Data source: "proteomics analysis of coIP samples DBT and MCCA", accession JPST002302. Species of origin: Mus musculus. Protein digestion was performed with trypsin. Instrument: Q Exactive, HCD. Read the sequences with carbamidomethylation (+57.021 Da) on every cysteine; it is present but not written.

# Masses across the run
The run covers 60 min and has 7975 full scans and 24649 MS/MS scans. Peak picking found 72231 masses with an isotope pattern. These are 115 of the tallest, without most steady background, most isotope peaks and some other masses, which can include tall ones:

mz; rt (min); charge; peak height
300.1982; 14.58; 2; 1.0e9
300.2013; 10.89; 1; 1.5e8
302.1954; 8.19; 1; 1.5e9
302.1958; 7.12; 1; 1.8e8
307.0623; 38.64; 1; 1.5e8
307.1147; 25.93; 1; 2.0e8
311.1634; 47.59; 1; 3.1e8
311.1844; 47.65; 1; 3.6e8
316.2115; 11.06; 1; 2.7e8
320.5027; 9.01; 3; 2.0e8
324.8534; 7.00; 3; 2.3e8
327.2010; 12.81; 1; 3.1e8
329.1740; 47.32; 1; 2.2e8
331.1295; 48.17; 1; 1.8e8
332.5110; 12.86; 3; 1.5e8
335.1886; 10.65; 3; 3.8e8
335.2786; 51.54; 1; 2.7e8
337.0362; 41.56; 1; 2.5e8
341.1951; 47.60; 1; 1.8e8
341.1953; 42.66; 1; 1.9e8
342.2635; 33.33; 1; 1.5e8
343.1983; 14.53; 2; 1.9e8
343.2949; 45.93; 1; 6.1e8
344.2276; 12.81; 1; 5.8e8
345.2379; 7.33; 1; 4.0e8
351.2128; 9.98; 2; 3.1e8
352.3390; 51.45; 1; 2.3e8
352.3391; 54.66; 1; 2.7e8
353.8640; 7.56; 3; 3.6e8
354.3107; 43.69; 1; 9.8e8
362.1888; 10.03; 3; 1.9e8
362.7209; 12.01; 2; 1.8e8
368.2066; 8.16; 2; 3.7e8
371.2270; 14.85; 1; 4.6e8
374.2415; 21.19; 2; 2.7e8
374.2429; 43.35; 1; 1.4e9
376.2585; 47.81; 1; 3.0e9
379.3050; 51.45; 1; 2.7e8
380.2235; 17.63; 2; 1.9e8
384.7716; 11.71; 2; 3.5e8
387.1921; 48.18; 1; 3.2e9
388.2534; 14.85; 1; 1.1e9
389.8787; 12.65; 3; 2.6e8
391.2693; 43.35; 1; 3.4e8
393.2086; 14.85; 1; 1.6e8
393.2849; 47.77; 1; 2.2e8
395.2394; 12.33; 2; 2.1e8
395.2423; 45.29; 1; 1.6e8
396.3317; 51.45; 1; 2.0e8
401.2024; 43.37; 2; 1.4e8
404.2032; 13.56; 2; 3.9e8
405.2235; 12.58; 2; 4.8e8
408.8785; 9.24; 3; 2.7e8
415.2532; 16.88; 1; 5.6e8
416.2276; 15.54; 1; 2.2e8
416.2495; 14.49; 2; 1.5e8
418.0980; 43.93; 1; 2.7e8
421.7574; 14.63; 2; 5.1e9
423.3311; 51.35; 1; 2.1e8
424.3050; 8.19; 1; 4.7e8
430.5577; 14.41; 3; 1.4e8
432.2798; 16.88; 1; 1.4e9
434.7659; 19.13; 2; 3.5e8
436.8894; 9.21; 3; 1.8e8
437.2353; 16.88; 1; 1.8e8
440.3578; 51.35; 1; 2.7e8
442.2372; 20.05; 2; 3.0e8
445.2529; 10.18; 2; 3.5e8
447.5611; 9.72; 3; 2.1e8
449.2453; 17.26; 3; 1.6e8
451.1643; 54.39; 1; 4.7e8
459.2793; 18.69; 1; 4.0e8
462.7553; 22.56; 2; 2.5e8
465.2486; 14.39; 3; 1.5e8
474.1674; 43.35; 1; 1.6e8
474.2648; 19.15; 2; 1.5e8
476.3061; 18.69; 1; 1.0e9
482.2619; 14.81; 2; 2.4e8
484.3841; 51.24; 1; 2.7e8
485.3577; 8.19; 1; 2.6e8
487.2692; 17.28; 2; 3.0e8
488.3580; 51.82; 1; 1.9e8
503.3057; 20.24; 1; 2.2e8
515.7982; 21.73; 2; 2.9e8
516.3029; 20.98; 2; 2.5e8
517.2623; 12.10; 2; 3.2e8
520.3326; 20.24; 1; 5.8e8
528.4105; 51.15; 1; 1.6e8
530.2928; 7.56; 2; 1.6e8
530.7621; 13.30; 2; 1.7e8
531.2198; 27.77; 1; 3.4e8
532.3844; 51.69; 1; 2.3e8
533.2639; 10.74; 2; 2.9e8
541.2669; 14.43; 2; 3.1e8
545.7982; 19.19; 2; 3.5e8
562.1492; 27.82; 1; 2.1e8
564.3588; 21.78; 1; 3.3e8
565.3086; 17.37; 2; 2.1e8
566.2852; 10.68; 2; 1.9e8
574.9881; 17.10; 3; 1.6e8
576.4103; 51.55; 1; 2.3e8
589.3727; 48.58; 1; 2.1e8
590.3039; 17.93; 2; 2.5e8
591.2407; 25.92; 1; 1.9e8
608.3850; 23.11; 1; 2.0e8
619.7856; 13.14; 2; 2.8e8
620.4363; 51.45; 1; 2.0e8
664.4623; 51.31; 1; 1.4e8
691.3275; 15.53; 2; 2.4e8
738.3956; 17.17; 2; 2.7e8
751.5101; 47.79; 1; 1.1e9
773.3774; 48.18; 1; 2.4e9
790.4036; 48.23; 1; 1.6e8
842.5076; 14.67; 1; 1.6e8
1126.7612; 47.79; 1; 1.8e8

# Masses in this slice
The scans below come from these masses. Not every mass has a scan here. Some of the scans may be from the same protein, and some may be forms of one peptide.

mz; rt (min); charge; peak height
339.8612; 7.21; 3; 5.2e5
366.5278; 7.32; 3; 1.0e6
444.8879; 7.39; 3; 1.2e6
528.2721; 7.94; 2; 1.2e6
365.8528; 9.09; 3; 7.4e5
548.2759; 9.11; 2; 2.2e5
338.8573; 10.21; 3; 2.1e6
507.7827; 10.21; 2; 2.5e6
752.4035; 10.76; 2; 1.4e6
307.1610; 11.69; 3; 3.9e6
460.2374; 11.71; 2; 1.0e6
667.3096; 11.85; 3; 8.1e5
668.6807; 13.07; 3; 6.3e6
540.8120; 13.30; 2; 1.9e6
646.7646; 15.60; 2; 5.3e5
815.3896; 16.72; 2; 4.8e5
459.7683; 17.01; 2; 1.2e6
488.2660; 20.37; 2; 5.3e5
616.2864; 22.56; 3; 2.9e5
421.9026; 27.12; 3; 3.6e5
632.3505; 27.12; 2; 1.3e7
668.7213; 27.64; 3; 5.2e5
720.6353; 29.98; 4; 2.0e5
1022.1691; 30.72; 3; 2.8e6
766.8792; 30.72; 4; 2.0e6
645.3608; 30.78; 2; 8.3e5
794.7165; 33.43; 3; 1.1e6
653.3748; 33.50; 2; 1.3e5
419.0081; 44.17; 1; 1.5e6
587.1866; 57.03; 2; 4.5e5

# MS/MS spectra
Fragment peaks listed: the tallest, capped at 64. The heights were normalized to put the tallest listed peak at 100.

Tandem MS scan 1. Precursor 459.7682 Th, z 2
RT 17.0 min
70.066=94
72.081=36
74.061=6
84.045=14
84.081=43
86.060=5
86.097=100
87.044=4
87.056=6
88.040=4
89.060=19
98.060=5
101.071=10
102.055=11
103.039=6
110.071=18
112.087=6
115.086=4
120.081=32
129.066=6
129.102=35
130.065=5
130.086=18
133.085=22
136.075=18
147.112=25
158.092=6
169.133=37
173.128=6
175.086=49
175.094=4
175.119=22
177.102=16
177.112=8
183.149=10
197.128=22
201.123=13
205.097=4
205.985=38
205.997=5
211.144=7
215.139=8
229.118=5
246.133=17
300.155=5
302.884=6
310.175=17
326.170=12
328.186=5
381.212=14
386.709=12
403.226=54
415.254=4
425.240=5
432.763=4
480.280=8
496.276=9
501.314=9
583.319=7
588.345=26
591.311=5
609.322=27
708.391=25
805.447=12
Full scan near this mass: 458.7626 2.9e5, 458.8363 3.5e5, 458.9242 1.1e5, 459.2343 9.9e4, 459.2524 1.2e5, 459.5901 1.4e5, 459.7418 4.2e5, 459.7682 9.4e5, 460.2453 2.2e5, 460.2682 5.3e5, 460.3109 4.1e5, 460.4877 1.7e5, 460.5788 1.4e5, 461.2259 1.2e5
Candidates, best first:
* LPVEVAYK: 99%
Source protein: Plectin (Plec, Q9QXS1)
Fragment assignments:
86.097: immonium L/I
70.066: immonium P
403.226: y7^2+
84.081: immonium K-NH3
169.133: internal PV-CO
72.081: immonium V
129.102: y1-H2O
609.322: y5
708.391: y6
147.112: y1
197.128: internal PV
130.086: y1-NH3
136.075: immonium Y
310.175: y2
84.045: immonium E-H2O
381.212: y3
201.123: internal VE-CO
326.170: internal PVE
805.447: y7
102.055: immonium E
183.149: a2
496.276: internal PVEVA
480.280: y4
211.144: b2
300.155: internal EVA
591.311: y5-H2O
229.118: internal VE
425.240: internal PVEV
328.186: internal VEV

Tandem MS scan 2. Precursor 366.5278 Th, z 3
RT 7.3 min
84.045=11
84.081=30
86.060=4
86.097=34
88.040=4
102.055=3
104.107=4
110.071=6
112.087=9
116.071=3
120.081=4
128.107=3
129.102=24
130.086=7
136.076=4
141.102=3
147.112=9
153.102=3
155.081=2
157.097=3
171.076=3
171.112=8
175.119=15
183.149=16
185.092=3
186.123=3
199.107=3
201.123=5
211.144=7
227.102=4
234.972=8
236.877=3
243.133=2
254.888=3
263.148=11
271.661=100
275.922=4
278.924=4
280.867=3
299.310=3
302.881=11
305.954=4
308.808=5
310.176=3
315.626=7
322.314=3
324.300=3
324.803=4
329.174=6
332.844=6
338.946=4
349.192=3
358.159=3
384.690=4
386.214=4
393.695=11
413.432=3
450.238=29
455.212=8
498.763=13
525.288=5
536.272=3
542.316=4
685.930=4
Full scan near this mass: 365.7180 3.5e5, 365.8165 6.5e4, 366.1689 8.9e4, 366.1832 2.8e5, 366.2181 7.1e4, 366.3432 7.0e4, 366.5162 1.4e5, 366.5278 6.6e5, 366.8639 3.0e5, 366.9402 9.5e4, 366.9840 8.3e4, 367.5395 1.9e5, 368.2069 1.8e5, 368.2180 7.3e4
Candidates, best first:
* TPLEDPNRR: 99%
Source protein: Phosphorylase b kinase regulatory subunit beta (Phkb, Q7TSH2)
Fragment assignments:
271.661: y4^2+
86.097: immonium L/I
450.238: y7^2+
183.149: internal PL-CO
175.119: y1
498.763: y8^2+
84.045: immonium E-H2O
263.148: y4-NH3^2+
393.695: y6^2+
112.087: immonium R-NH3
171.112: a2
455.212: internal PLED
211.144: internal PL
329.174: y5^2+
332.844: y8^3+
525.288: y4-NH3
384.690: y6-H2O^2+
542.316: y4
88.040: immonium D
199.107: b2
102.055: immonium E
358.159: internal LED
243.133: internal LE

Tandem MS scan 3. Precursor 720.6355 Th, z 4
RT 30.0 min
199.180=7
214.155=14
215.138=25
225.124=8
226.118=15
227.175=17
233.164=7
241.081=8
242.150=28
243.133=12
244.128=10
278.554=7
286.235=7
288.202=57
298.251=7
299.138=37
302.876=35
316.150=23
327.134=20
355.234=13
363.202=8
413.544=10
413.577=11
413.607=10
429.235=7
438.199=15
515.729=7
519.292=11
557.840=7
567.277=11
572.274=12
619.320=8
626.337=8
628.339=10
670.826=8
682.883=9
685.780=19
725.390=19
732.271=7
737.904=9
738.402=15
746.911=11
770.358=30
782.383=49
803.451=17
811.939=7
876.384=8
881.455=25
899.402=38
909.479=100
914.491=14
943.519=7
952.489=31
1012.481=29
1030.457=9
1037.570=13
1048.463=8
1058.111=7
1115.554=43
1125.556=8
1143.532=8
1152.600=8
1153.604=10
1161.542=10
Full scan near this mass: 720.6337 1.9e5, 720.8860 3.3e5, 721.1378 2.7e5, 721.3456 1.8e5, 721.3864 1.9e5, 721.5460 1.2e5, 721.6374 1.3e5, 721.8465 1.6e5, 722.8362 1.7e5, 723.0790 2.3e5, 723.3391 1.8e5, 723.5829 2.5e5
Candidates, best first:
* IENM(+15.99)EDKATLILQIVDKPSPPQDIR: 99%
Source protein: Myosin-binding protein C, cardiac-type (Mybpc3, O70468)
Fragment assignments:
909.479: y8
288.202: y2
215.138: a2
725.390: y6
803.451: y14^2+
738.402: y13-NH3^2+
438.199: internal PPQD
1037.570: y9
355.234: internal ILQ
243.133: b2
572.274: b10-H2O^2+
746.911: y13^2+
519.292: y9^2+
628.339: y5
1161.542: b10
1153.604: y10 M+1
737.904: y13-H2O^2+
682.883: y12^2+
1030.457: b9-H2O
1152.600: y10
1048.463: b9
626.337: y11^2+
363.202: y6^2+
876.384: b7
1143.532: b10-H2O
225.124: b2-H2O
515.729: b9-H2O^2+
1058.111: y19-NH3^2+

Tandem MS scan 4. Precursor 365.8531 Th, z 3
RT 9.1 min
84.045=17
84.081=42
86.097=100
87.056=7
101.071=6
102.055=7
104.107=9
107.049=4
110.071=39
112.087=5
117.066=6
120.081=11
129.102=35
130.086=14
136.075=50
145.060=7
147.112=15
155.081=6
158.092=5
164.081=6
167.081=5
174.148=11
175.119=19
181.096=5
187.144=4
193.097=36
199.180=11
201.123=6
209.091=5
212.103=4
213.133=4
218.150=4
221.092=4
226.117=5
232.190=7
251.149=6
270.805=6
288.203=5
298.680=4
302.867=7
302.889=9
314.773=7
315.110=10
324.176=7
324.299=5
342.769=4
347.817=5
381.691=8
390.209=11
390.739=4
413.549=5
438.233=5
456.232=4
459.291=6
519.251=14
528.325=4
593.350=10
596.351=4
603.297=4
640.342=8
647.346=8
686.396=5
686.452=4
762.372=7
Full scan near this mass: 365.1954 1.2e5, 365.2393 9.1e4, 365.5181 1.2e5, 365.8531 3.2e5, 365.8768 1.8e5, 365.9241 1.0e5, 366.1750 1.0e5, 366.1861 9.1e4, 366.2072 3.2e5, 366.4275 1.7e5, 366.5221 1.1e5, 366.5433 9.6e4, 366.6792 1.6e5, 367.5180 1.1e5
Candidates, best first:
* GYLDKETNR: 99%
Source protein: Plectin (Plec, Q9QXS1)
Fragment assignments:
86.097: immonium L/I
136.075: immonium Y
84.081: immonium K-NH3
193.097: a2
175.119: y1
84.045: immonium E-H2O
519.251: y4
390.209: y3
647.346: y5
381.691: y6^2+
87.056: immonium N
102.055: immonium E
324.176: y5^2+
762.372: y6
158.092: y1-NH3
112.087: immonium R-NH3
438.233: y7^2+
221.092: b2

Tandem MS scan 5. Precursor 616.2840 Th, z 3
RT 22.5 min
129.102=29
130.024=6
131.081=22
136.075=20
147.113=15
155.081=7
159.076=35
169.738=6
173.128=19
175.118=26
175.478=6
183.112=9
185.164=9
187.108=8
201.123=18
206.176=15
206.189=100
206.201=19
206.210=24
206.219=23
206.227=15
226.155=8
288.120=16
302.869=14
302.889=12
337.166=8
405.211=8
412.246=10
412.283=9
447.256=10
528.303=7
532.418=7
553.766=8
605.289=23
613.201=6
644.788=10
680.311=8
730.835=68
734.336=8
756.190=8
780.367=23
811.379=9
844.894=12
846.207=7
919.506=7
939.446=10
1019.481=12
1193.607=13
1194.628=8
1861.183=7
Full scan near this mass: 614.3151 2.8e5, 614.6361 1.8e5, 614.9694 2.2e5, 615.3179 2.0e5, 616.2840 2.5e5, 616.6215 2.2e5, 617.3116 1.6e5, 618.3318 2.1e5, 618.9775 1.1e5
Candidates, best first:
* SAEVTAGSAAVFEAETER plus a sodium ion in place of a proton (+21.982 Da), site not determined: 40%
Source protein: Myosin-binding protein C, cardiac-type (Mybpc3, O70468), if the peptide is right
Fragment assignments:
730.835: y14^2+
159.076: b2
175.118: y1
605.289: y5
780.367: y15^2+
131.081: a2
288.120: b3
844.894: y16^2+
644.788: y12^2+
405.211: y3
680.311: y13^2+

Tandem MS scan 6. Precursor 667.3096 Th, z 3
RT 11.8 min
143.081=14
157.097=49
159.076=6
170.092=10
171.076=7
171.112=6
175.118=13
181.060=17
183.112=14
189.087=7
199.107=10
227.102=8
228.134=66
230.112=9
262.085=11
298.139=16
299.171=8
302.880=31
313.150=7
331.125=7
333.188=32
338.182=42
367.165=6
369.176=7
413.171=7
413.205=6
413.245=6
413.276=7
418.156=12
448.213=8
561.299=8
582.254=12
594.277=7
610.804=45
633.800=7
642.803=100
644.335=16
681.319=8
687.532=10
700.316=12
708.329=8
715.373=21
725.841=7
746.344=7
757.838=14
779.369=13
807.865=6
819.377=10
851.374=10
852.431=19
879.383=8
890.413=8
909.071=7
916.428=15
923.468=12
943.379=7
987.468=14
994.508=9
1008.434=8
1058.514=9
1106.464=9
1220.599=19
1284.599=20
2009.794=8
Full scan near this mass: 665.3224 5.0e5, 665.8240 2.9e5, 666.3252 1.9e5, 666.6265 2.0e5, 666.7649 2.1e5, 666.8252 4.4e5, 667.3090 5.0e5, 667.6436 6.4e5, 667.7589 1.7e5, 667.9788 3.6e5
Candidates, best first:
* GVAASTNDPEAAHAM(+15.99)LDSAR: 99%
Source protein: Talin-2 (Tln2, Q71LX4)
Fragment assignments:
642.803: y12^2+
228.134: b3
157.097: b2
610.804: y12-CH4SO^2+
333.188: y3
715.373: y7-CH4SO
1284.599: y12
852.431: y8-CH4SO
1220.599: y12-CH4SO
298.139: internal PEA
644.335: y6-CH4SO
916.428: y8
987.468: y9
143.081: internal AA
779.369: y7
175.118: y1
418.156: internal STND
700.316: y13^2+
923.468: y9-CH4SO
851.374: y16^2+
819.377: y16-CH4SO^2+
199.107: internal PE-CO
994.508: y10-CH4SO
1058.514: y10
230.112: internal AAS
448.213: y4
561.299: y5
227.102: internal PE
708.329: y6
299.171: b4
594.277: y11^2+
369.176: internal PEAA
189.087: internal ST
331.125: internal TND
171.076: internal ST-H2O
633.800: y12-H2O^2+
171.112: internal VA
807.865: y15^2+
159.076: internal AS

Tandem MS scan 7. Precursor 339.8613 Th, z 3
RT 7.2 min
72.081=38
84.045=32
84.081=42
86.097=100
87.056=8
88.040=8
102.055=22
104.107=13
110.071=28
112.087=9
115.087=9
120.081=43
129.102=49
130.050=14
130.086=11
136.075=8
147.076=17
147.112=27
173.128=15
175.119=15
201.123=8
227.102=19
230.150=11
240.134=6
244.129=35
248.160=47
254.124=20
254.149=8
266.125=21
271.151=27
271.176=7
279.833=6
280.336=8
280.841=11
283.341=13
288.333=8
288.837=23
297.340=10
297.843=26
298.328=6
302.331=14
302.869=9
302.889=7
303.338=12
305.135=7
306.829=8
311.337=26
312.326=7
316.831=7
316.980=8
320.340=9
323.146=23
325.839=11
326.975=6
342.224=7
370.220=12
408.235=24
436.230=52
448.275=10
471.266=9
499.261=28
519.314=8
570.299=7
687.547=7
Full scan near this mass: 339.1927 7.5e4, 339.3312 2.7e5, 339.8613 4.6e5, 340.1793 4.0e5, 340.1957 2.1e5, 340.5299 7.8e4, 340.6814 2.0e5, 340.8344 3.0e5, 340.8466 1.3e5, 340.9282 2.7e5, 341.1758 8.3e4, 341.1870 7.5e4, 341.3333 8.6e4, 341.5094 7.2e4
Candidates, best first:
* NRVEASITK: 99%
Source protein: Complement C4-B (C4b, P01029) (or a close relative)
Fragment assignments:
86.097: immonium L/I
436.230: b8^2+
129.102: y1-H2O
248.160: y2
84.081: immonium K-NH3
72.081: immonium V
84.045: immonium E-H2O
499.261: b4
271.151: b2
147.112: y1
102.055: immonium E
254.124: b2-NH3
370.220: b3
230.150: y2-H2O
130.086: y1-NH3
448.275: y4
471.266: a4
112.087: immonium R-NH3
87.056: a1
519.314: y5
570.299: b5
342.224: a3

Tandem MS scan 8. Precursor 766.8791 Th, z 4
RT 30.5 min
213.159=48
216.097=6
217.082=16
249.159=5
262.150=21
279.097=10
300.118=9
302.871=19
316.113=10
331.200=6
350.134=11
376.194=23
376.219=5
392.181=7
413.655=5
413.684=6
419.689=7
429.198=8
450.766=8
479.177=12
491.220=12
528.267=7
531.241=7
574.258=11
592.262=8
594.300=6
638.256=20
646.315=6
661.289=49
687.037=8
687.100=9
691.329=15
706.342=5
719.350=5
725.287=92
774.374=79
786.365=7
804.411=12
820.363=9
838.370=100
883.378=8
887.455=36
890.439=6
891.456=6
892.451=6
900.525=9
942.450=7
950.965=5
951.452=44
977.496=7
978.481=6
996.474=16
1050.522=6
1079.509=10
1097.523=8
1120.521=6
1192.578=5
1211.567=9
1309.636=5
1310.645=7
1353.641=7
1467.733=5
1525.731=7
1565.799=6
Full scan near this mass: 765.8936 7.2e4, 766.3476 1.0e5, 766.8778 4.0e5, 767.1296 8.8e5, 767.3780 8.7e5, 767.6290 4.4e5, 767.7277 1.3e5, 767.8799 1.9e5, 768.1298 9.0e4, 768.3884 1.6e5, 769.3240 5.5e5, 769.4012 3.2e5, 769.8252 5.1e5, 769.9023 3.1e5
Candidates, best first:
* VLYDAEISQIHQSVTDTNVILSM(+15.99)DNSR: 99%
Source protein: Keratin, type II cytoskeletal 2 epidermal (KRT2, P35908, Homo sapiens) (or a close relative), a common contaminant
Fragment assignments:
838.370: y7
725.287: y6
774.374: y7-CH4SO
661.289: y6-CH4SO
213.159: b2
951.452: y8
887.455: y8-CH4SO
376.194: y3
262.150: y2
638.256: y5
217.082: internal TD
691.329: b6
804.411: b7
491.220: y4
479.177: internal YDAE
574.258: y5-CH4SO
350.134: internal YDA
279.097: internal YD
316.113: internal DAE
820.363: y7-H2O
429.198: internal DAEI
942.450: b17-NH3^2+
419.689: y7^2+
392.181: internal LYD
216.097: internal SQ
1050.522: y9
1565.799: b14-H2O
950.965: b17^2+
376.219: b3

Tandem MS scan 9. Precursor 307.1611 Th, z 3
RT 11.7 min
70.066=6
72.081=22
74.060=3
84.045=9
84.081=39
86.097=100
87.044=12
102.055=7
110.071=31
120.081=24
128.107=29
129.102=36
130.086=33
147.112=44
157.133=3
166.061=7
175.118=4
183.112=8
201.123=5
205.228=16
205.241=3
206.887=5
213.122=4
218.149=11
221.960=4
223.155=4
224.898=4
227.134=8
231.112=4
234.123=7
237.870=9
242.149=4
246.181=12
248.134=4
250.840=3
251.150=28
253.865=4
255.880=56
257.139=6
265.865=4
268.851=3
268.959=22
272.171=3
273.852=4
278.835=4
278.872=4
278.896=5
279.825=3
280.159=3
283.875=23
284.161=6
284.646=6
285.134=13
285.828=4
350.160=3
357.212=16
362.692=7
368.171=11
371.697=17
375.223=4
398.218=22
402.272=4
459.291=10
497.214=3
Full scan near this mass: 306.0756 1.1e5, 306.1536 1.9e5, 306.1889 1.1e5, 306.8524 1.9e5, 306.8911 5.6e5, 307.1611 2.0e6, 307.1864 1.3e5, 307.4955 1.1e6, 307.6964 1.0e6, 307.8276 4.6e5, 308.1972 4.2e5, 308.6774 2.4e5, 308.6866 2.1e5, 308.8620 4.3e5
Candidates, best first:
* LHFM(+15.99)EVK: 98%
Source protein: Myosin-binding protein C, cardiac-type (Mybpc3, O70468)
Fragment assignments:
86.097: immonium L/I
147.112: y1
84.081: immonium K-NH3
129.102: y1-H2O
130.086: y1-NH3
110.071: immonium H
251.150: b2
120.081: immonium F
398.218: b3
72.081: immonium V
357.212: y3-H2O
285.134: internal HF
246.181: y2
84.045: immonium E-H2O
102.055: immonium E
257.139: internal HF-CO
223.155: a2
375.223: y3
285.828: precursor-CH4SO^3+
74.060: y1^2+

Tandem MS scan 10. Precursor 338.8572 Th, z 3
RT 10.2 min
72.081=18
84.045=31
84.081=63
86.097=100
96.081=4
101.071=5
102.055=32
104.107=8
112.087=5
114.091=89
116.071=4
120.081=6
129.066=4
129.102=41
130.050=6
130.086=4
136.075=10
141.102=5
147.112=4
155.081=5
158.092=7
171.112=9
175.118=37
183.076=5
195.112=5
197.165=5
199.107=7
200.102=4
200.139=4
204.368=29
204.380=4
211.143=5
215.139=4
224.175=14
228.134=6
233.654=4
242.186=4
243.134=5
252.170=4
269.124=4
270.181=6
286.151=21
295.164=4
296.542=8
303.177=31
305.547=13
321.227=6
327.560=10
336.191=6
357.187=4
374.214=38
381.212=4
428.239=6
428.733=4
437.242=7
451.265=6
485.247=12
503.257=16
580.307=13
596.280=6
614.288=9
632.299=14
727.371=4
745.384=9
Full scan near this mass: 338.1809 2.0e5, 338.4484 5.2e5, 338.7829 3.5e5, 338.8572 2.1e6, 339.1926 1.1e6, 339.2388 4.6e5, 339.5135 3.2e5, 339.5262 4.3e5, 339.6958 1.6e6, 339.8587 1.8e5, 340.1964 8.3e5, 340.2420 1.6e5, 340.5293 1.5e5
Candidates, best first:
* VAVLENQNK: 99%
Source protein: Cyclic AMP-responsive element-binding protein 1 (Creb1, Q01147) (or a close relative)
Fragment assignments:
86.097: immonium L/I
84.081: immonium K-NH3
129.102: y1-H2O
102.055: immonium E
84.045: immonium E-H2O
72.081: immonium V
503.257: y4
632.299: y5
485.247: y4-H2O
745.384: y6
614.288: y5-H2O
171.112: b2
270.181: b3
195.112: y3^2+
101.071: immonium Q
727.371: y6-H2O
252.170: b3-H2O
147.112: y1
130.086: y1-NH3
242.186: a3

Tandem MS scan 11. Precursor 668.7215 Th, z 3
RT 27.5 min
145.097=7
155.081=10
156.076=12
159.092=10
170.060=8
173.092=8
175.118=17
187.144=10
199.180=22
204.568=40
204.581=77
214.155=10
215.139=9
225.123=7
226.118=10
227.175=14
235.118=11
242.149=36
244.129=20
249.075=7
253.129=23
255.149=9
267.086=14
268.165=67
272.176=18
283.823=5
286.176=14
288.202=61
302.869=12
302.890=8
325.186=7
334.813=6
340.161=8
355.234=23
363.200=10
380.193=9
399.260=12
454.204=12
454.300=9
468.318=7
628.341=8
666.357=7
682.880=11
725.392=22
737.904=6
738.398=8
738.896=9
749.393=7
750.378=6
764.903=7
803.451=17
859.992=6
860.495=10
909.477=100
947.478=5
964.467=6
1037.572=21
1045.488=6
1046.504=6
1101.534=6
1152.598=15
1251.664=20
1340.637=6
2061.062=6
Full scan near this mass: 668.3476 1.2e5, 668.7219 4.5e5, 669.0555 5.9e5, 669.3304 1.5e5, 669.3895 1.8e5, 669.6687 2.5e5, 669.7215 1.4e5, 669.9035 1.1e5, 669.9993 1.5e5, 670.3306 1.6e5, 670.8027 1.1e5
Compared with scan 3, this peptide measures about 875.37 Da lighter. Recurring here: that scan's y5, y6, y6^2+, y8, y9, y10, y12^2+ and y14^2+. Moved by the same mass: scan 3's b9 to 173.092 (b2 here), b10 to 286.176 (b3 here).
Candidates, best first:
* ATLILQIVDKPSPPQDIR: 99%
Source protein: Myosin-binding protein C, cardiac-type (Mybpc3, O70468)
Fragment assignments:
909.477: y8
268.165: b3-H2O
288.202: y2
242.149: internal LQ
355.234: internal ILQ
199.180: internal LI-CO
725.392: y6
1037.572: y9
1251.664: y11
244.129: internal DK
175.118: y1
803.451: y14^2+
1152.598: y10
286.176: b3
227.175: internal LI
399.260: b4
682.880: y12^2+
155.081: b2-H2O
214.155: internal LQ-CO
187.144: internal TL-CO
860.495: y15^2+ M+1
363.200: y6^2+
226.118: internal PQ
738.896: y13-NH3^2+ M+1
454.300: internal LQIV
215.139: internal TL
173.092: b2
628.341: y5
738.398: y13-NH3^2+
145.097: a2
468.318: internal LILQ
737.904: y13-H2O^2+
859.992: y15^2+

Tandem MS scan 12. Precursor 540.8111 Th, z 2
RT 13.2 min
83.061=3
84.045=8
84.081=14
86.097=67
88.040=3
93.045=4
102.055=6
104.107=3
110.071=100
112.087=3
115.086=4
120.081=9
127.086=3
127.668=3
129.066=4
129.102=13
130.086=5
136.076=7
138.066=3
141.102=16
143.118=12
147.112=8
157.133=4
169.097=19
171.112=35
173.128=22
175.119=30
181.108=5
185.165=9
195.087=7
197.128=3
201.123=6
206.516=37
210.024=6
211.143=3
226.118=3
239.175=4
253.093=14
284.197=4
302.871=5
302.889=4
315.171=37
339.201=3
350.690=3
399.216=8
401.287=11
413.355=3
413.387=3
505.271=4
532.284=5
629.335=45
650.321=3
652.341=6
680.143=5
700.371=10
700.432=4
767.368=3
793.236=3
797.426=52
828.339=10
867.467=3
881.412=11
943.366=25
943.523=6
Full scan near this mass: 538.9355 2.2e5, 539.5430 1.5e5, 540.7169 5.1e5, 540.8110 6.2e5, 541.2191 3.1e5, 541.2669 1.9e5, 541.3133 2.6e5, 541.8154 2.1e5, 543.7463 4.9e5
Candidates, best first:
* VALPAPAAQSR: 99%
Source protein: Papilin (Papln, Q9EPX2)
Fragment assignments:
86.097: immonium L/I
797.426: y8
629.335: y6
315.171: y6^2+
171.112: b2
175.119: y1
143.118: a2
700.371: y7
399.216: y8^2+
84.045: immonium Q-NH3
532.284: y5
284.197: b3
112.087: immonium R-NH3
350.690: y7^2+

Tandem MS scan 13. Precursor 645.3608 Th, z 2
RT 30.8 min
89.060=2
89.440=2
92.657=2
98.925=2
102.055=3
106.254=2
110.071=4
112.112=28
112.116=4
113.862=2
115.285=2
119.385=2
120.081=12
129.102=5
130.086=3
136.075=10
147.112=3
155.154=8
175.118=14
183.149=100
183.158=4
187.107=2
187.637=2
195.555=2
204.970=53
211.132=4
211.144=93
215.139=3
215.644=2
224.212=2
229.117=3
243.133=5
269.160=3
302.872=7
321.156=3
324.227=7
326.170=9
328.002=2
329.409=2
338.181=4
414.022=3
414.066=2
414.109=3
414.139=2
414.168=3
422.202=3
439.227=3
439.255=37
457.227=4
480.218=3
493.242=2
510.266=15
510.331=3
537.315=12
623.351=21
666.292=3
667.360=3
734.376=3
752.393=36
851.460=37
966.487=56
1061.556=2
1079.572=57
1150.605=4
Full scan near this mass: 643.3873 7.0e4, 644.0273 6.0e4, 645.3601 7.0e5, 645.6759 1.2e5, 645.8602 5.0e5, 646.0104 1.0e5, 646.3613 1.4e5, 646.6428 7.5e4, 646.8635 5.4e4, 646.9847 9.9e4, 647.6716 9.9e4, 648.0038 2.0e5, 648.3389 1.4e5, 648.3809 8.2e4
Candidates, best first:
* (+26.02)-LALDVEIATYR: 90%
Source protein: Keratin, type II cytoskeletal 2 epidermal (KRT2, P35908, Homo sapiens) (or a close relative), a common contaminant
Fragment assignments:
183.149: a2
211.144: b2
1079.572: y9
966.487: y8
439.255: b4
851.460: y7
752.393: y6
112.112: a1
623.351: y5
510.266: y4
175.118: y1
136.075: immonium Y
324.227: b3
243.133: internal EI
1150.605: y10
338.181: y2
457.227: internal LDVE
439.227: y3
229.117: internal LD
422.202: y3-NH3
102.055: immonium E
215.139: internal EI-CO
321.156: y2-NH3
734.376: y6-H2O
667.360: b6
1061.556: y9-H2O
493.242: y4-NH3

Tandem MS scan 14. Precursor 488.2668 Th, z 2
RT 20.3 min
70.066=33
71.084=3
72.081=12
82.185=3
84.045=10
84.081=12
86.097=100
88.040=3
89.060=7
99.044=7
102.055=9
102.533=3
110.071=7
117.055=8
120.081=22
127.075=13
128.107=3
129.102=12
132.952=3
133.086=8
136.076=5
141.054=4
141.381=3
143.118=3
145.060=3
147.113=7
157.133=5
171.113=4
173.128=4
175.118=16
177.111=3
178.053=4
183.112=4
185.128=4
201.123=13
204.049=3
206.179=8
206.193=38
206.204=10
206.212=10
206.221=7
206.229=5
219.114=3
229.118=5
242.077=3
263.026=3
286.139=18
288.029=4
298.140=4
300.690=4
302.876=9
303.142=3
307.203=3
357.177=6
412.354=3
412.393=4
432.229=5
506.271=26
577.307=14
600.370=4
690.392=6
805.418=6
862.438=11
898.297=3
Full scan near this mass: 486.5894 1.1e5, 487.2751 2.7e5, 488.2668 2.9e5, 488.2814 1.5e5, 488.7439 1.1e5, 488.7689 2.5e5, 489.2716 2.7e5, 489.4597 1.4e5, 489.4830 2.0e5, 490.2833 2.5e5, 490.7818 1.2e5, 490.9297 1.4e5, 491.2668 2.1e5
Candidates, best first:
* LGDLAPSFR: 99%
Source protein: Perilipin-4 (Plin4, O88492)
Fragment assignments:
86.097: immonium L/I
70.066: immonium P
506.271: y4
120.081: immonium F
286.139: b3
175.118: y1
577.307: y5
201.123: internal DL-CO
862.438: y8
690.392: y6
357.177: internal GDLA
805.418: y7
157.133: internal LA-CO
229.118: internal DL
171.113: b2
185.128: internal LA
143.118: a2
88.040: immonium D

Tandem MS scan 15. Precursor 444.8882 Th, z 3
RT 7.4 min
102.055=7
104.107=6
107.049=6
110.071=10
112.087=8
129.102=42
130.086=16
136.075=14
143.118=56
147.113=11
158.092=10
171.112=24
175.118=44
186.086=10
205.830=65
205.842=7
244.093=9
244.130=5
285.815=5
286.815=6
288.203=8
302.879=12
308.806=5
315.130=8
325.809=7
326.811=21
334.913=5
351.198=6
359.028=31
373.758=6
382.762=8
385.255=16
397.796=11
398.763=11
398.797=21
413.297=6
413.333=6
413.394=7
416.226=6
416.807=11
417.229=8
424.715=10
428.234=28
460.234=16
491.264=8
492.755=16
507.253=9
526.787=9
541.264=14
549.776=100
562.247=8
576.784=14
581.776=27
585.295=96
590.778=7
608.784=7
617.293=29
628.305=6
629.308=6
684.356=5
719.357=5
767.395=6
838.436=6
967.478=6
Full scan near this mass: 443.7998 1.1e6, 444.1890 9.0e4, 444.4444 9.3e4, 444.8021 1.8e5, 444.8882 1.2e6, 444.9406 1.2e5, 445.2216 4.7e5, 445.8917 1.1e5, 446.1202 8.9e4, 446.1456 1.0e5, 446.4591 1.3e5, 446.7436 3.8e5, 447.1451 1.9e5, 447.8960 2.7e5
Candidates, best first:
* VANEAM(+15.99)CRPIR: 99%
Source protein: 5-oxoprolinase (Oplah, Q8K010)
Fragment assignments:
549.776: y9-CH4SO^2+
585.295: y10-CH4SO^2+
143.118: a2
175.118: y1
617.293: y10^2+
428.234: y7-CH4SO^2+
581.776: y9^2+
171.112: b2
460.234: y7^2+
385.255: y3
424.715: y6^2+
158.092: y1-NH3
288.203: y2
315.130: internal ANE
112.087: immonium R-NH3
608.784: y10-NH3^2+
102.055: immonium E
351.198: y5^2+
684.356: y5-NH3

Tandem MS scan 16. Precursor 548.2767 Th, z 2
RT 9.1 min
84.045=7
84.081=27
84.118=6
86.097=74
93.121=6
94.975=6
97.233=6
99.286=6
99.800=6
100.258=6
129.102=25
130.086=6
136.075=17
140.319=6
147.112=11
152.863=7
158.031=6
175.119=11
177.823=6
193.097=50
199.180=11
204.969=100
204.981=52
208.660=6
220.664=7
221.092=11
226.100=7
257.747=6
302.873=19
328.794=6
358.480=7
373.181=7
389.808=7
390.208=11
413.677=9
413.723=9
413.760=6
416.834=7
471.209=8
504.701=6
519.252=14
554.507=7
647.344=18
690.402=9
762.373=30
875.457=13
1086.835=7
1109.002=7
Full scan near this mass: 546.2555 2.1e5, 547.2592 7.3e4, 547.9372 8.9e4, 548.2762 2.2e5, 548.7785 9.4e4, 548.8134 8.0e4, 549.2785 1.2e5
The same neutral mass as scan 4, at another charge and at about the same time. Recurring here: scan 4's b2, y1, y3, y4, y5 and y6.
Candidates, best first:
* GYLDKETNR: 99%
Source protein: Plectin (Plec, Q9QXS1)
Fragment assignments:
86.097: immonium L/I
193.097: a2
762.373: y6
84.081: immonium K-NH3
647.344: y5
136.075: immonium Y
519.252: y4
875.457: y7
221.092: b2
175.119: y1
390.208: y3
373.181: y3-NH3
84.045: immonium E-H2O

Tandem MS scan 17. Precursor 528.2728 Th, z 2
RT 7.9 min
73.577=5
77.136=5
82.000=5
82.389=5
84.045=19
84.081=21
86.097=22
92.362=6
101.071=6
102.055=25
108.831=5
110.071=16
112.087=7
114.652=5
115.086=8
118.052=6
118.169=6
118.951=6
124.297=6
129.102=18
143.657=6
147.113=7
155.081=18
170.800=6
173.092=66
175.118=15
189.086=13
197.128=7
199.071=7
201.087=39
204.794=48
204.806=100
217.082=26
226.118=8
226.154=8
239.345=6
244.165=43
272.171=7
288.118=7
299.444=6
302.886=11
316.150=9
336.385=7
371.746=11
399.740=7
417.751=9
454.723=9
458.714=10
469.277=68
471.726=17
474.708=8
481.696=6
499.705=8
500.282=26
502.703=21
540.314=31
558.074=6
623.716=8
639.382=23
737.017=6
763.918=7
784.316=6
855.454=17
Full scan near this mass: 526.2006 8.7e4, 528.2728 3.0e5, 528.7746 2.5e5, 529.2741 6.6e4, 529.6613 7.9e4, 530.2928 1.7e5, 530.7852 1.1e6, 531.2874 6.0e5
Candidates, best first:
* AESEVAPGAPK: 99%
Source protein: a variant or close relative of Myosin-binding protein C, cardiac-type (Mybpc3, O70468)
Fragment assignments:
469.277: y5
173.092: a2
244.165: y2
201.087: b2
540.314: y6
102.055: immonium E
639.382: y7
84.081: immonium K-NH3
84.045: immonium E-H2O
129.102: y1-H2O
855.454: y9
316.150: internal SEV
226.118: internal APG
226.154: y2-H2O
147.113: y1
288.118: b3

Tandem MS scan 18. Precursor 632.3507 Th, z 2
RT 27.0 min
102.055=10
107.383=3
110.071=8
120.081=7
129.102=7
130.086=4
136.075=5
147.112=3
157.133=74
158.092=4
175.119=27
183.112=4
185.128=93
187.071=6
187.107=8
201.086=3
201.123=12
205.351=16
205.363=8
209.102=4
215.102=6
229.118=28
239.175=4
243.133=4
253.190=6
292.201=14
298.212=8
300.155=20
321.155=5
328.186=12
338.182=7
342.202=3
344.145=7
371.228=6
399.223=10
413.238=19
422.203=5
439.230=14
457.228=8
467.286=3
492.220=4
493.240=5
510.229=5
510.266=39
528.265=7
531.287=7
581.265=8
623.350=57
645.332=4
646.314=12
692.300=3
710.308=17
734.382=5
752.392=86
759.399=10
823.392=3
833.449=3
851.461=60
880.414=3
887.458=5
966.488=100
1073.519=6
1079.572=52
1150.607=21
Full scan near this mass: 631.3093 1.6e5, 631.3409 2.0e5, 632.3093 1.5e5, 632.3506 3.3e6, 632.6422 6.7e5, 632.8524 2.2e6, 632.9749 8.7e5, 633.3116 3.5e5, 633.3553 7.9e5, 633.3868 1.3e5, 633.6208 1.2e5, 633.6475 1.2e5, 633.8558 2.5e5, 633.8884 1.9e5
Against scan 13, the neutral mass is about 26.02 Da lighter. Shared peaks include that scan's y3, y4, y5, y6, y7, y8, y9 and y10. Moved by the same mass: scan 13's b2 to 185.128, b3 to 298.212, b4 to 413.238.
Candidates, best first:
* LALDVEIATYR: 99%
Source protein: Keratin, type II cytoskeletal 2 epidermal (KRT2, P35908, Homo sapiens) (or a close relative), a common contaminant
Fragment assignments:
966.488: y8
185.128: b2
752.392: y6
157.133: a2
851.461: y7
623.350: y5
1079.572: y9
510.266: y4
229.118: internal LD
175.119: y1
1150.607: y10
300.155: internal ALD
413.238: b4
439.230: y3
201.123: internal LD-CO
328.186: internal LDV
102.055: immonium E
399.223: internal ALDV
457.228: internal LDVE
298.212: b3
187.107: internal DV-CO
344.145: internal DVE
338.182: y2
531.287: y9-H2O^2+
215.102: internal DV
136.075: immonium Y
321.155: y2-NH3
422.203: y3-NH3
493.240: y4-NH3
734.382: y6-H2O
243.133: internal EI
158.092: y1-NH3
342.202: internal VEI
833.449: y7-H2O
Probable second peptide in the scan: HADSVAELGEQIDNLQR (3+, m/z 632.31): b2 209.102, b5 510.229, b6 581.265, y5 645.332, b7 710.308, b8 823.392, b9 880.414

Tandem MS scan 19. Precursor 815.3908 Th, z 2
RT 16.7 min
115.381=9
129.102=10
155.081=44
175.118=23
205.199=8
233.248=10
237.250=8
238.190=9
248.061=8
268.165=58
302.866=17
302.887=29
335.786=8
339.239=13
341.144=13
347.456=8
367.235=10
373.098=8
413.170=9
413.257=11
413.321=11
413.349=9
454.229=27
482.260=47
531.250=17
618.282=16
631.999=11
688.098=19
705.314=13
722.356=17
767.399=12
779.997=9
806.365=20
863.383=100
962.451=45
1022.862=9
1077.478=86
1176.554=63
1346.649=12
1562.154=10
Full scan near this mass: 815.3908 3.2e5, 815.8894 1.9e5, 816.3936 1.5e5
Candidates, best first:
* ADPGLVDVGTSSPGSDR: 99%
Source protein: Nidogen-2 (Nid2, O88322)
Fragment assignments:
863.383: y9
1077.478: y11
1176.554: y12
268.165: internal PGL
482.260: internal PGLVD
962.451: y10
155.081: internal PG
454.229: b5
175.118: y1
806.365: y8
531.250: y5
722.356: y15^2+
618.282: y6
341.144: b4
705.314: y7
1346.649: y14
767.399: b8
367.235: internal PGLV

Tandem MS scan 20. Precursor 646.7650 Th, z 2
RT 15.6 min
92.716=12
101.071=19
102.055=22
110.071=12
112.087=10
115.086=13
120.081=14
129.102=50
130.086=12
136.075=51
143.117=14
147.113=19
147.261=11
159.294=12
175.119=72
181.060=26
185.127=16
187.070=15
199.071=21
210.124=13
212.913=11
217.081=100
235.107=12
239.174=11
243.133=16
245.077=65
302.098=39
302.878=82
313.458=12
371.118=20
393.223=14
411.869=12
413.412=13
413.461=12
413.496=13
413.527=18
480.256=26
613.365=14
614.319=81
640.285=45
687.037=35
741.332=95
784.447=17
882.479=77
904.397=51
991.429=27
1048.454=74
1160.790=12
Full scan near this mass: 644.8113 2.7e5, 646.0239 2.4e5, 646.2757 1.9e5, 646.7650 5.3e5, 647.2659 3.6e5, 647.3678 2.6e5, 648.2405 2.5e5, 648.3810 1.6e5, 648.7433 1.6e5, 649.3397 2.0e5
Candidates, best first:
* DEGSYTCSAFR: 99%
Source protein: Papilin (Papln, Q9EPX2)
Fragment assignments:
217.081: a2
741.332: y6
1048.454: y9
175.119: y1
245.077: b2
136.075: immonium Y
904.397: y7
640.285: y5
302.098: b3
991.429: y8
480.256: y4
102.055: immonium E
371.118: b4-H2O
187.070: internal EG
393.223: y3
120.081: immonium F
112.087: immonium R-NH3

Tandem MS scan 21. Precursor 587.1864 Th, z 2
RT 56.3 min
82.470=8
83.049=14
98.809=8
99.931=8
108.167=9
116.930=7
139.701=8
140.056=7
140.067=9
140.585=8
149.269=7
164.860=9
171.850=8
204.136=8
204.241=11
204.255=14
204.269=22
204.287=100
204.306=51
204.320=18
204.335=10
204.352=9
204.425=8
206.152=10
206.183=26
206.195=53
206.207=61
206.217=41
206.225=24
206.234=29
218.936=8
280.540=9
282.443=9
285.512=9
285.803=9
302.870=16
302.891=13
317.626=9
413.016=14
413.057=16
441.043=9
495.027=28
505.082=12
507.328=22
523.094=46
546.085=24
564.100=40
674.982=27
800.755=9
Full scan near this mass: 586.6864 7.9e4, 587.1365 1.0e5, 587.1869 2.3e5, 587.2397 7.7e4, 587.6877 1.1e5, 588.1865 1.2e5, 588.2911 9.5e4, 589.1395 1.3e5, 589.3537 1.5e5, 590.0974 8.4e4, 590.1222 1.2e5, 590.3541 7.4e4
Candidates, best first: unknown

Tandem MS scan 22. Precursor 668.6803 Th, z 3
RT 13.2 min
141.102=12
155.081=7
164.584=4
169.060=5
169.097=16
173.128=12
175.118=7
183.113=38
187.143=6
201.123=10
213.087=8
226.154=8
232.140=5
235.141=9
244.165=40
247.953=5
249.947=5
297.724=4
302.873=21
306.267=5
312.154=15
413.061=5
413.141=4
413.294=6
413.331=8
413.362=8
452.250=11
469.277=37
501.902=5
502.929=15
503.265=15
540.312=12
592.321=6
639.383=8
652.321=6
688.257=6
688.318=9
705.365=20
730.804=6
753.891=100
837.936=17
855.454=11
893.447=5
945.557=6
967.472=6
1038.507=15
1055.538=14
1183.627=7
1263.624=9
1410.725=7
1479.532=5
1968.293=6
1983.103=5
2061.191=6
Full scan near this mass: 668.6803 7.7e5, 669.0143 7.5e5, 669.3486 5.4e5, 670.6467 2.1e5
Against scan 17, this peptide measures about 948.49 Da heavier. Shared peaks include scan 17's y2, y5, y6, y7 and y9.
Candidates, best first:
* VTEPAPPEKAESEVAPGAPK: 99%
Source protein: a variant or close relative of Myosin-binding protein C, cardiac-type (Mybpc3, O70468)
Fragment assignments:
753.891: y15^2+
244.165: y2
183.113: b2-H2O
469.277: y5
705.365: y14^2+
837.936: y17^2+
169.097: internal PA
1038.507: y11-NH3
312.154: b3-H2O
1055.538: y11
141.102: internal PA-CO
173.128: a2
540.312: y6
855.454: y9
452.250: y5-NH3
201.123: b2
235.141: y5^2+
226.154: y2-H2O
639.383: y7
1183.627: y12
155.081: internal PG
592.321: y12^2+
967.472: y10-NH3
893.447: y18-H2O^2+

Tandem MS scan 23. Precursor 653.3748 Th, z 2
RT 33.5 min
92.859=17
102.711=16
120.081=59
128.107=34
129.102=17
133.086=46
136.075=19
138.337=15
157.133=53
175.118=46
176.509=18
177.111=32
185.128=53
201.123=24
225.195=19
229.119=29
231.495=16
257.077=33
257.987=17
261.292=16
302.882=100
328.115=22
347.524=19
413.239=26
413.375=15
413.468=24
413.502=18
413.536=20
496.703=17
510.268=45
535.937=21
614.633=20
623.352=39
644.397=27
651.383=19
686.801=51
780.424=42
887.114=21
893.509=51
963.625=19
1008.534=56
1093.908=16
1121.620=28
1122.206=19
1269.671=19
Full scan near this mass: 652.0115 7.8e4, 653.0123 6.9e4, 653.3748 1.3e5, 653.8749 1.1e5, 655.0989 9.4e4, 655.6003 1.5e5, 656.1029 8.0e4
Candidates, best first:
* LALDIEIVTYR: 99%
Source protein: Keratin, type II cuticular Hb4 (Krt84, Q99M73) (or a close relative), a common contaminant
Fragment assignments:
1008.534: y8
157.133: a2
185.128: b2
893.509: y7
175.118: y1
780.424: y6
1121.620: y9
413.239: b4
136.075: immonium Y
651.383: y5

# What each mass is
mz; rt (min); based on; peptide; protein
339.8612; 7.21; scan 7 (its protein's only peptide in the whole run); NRVEASITK; C4b (or a close relative) (rests on one peptide)
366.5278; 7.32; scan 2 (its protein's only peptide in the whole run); TPLEDPNRR; Phkb (rests on one peptide)
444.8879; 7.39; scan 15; VANEAM(+15.99)CRPIR; Oplah
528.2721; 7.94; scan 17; AESEVAPGAPK; a variant or close relative of Mybpc3
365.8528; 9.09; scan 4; GYLDKETNR; Plec
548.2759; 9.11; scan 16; GYLDKETNR; Plec
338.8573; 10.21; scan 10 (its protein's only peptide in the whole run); VAVLENQNK; Creb1 (or a close relative) (rests on one peptide)
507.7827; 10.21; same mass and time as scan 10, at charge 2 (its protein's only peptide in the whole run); VAVLENQNK; Creb1 (or a close relative) (rests on one peptide)
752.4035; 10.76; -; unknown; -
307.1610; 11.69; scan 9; LHFM(+15.99)EVK; Mybpc3
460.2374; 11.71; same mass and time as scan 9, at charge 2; LHFM(+15.99)EVK; Mybpc3
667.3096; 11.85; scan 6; GVAASTNDPEAAHAM(+15.99)LDSAR; Tln2
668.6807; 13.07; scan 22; VTEPAPPEKAESEVAPGAPK; a variant or close relative of Mybpc3
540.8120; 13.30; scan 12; VALPAPAAQSR; Papln
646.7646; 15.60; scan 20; DEGSYTCSAFR; Papln
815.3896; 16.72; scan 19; ADPGLVDVGTSSPGSDR; Nid2
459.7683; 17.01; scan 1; LPVEVAYK; Plec
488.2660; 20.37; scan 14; LGDLAPSFR; Plin4
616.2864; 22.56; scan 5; SAEVTAGSAAVFEAETER, carrying a sodium ion in place of a proton (+21.982 Da) at an undetermined site (only a guess); Mybpc3, if the peptide is right
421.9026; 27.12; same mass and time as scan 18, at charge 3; LALDVEIATYR; KRT2 of Homo sapiens (or a close relative), a contaminant
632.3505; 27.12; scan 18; LALDVEIATYR; KRT2 of Homo sapiens (or a close relative), a contaminant
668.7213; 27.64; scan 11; ATLILQIVDKPSPPQDIR; Mybpc3
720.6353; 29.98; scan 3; IENM(+15.99)EDKATLILQIVDKPSPPQDIR; Mybpc3
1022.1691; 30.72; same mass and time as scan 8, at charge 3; VLYDAEISQIHQSVTDTNVILSM(+15.99)DNSR; KRT2 of Homo sapiens (or a close relative), a contaminant
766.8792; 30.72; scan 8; VLYDAEISQIHQSVTDTNVILSM(+15.99)DNSR; KRT2 of Homo sapiens (or a close relative), a contaminant
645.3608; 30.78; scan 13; (+26.02)-LALDVEIATYR; KRT2 of Homo sapiens (or a close relative), a contaminant
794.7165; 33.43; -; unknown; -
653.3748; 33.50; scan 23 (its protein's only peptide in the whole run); LALDIEIVTYR; Krt84 (or a close relative), a contaminant (rests on one peptide)
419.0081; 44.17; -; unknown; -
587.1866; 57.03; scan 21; unknown; -

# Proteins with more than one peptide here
- Scans 1, 4 and 16: 2 peptides of Plectin (Plec, Q9QXS1). These scans cover residues 3305-3313 and 4205-4212 of its 4691 residues.
- Scans 3, 9, 11, 17 and 22: 5 peptides of Myosin-binding protein C, cardiac-type (Mybpc3, O70468) or of its close relatives. Scan 5 may belong here too.
- Scans 8, 13 and 18: 2 peptides of Keratin, type II cytoskeletal 2 epidermal (KRT2, P35908, Homo sapiens), a common contaminant. These scans cover residues 315-341 and 471-481 of its 639 residues. 1 of the peptides could also come from a close relative.
- Scans 12 and 20: 2 peptides of Papilin (Papln, Q9EPX2). These scans cover residues 1196-1206 and 1219-1229 of its 1280 residues.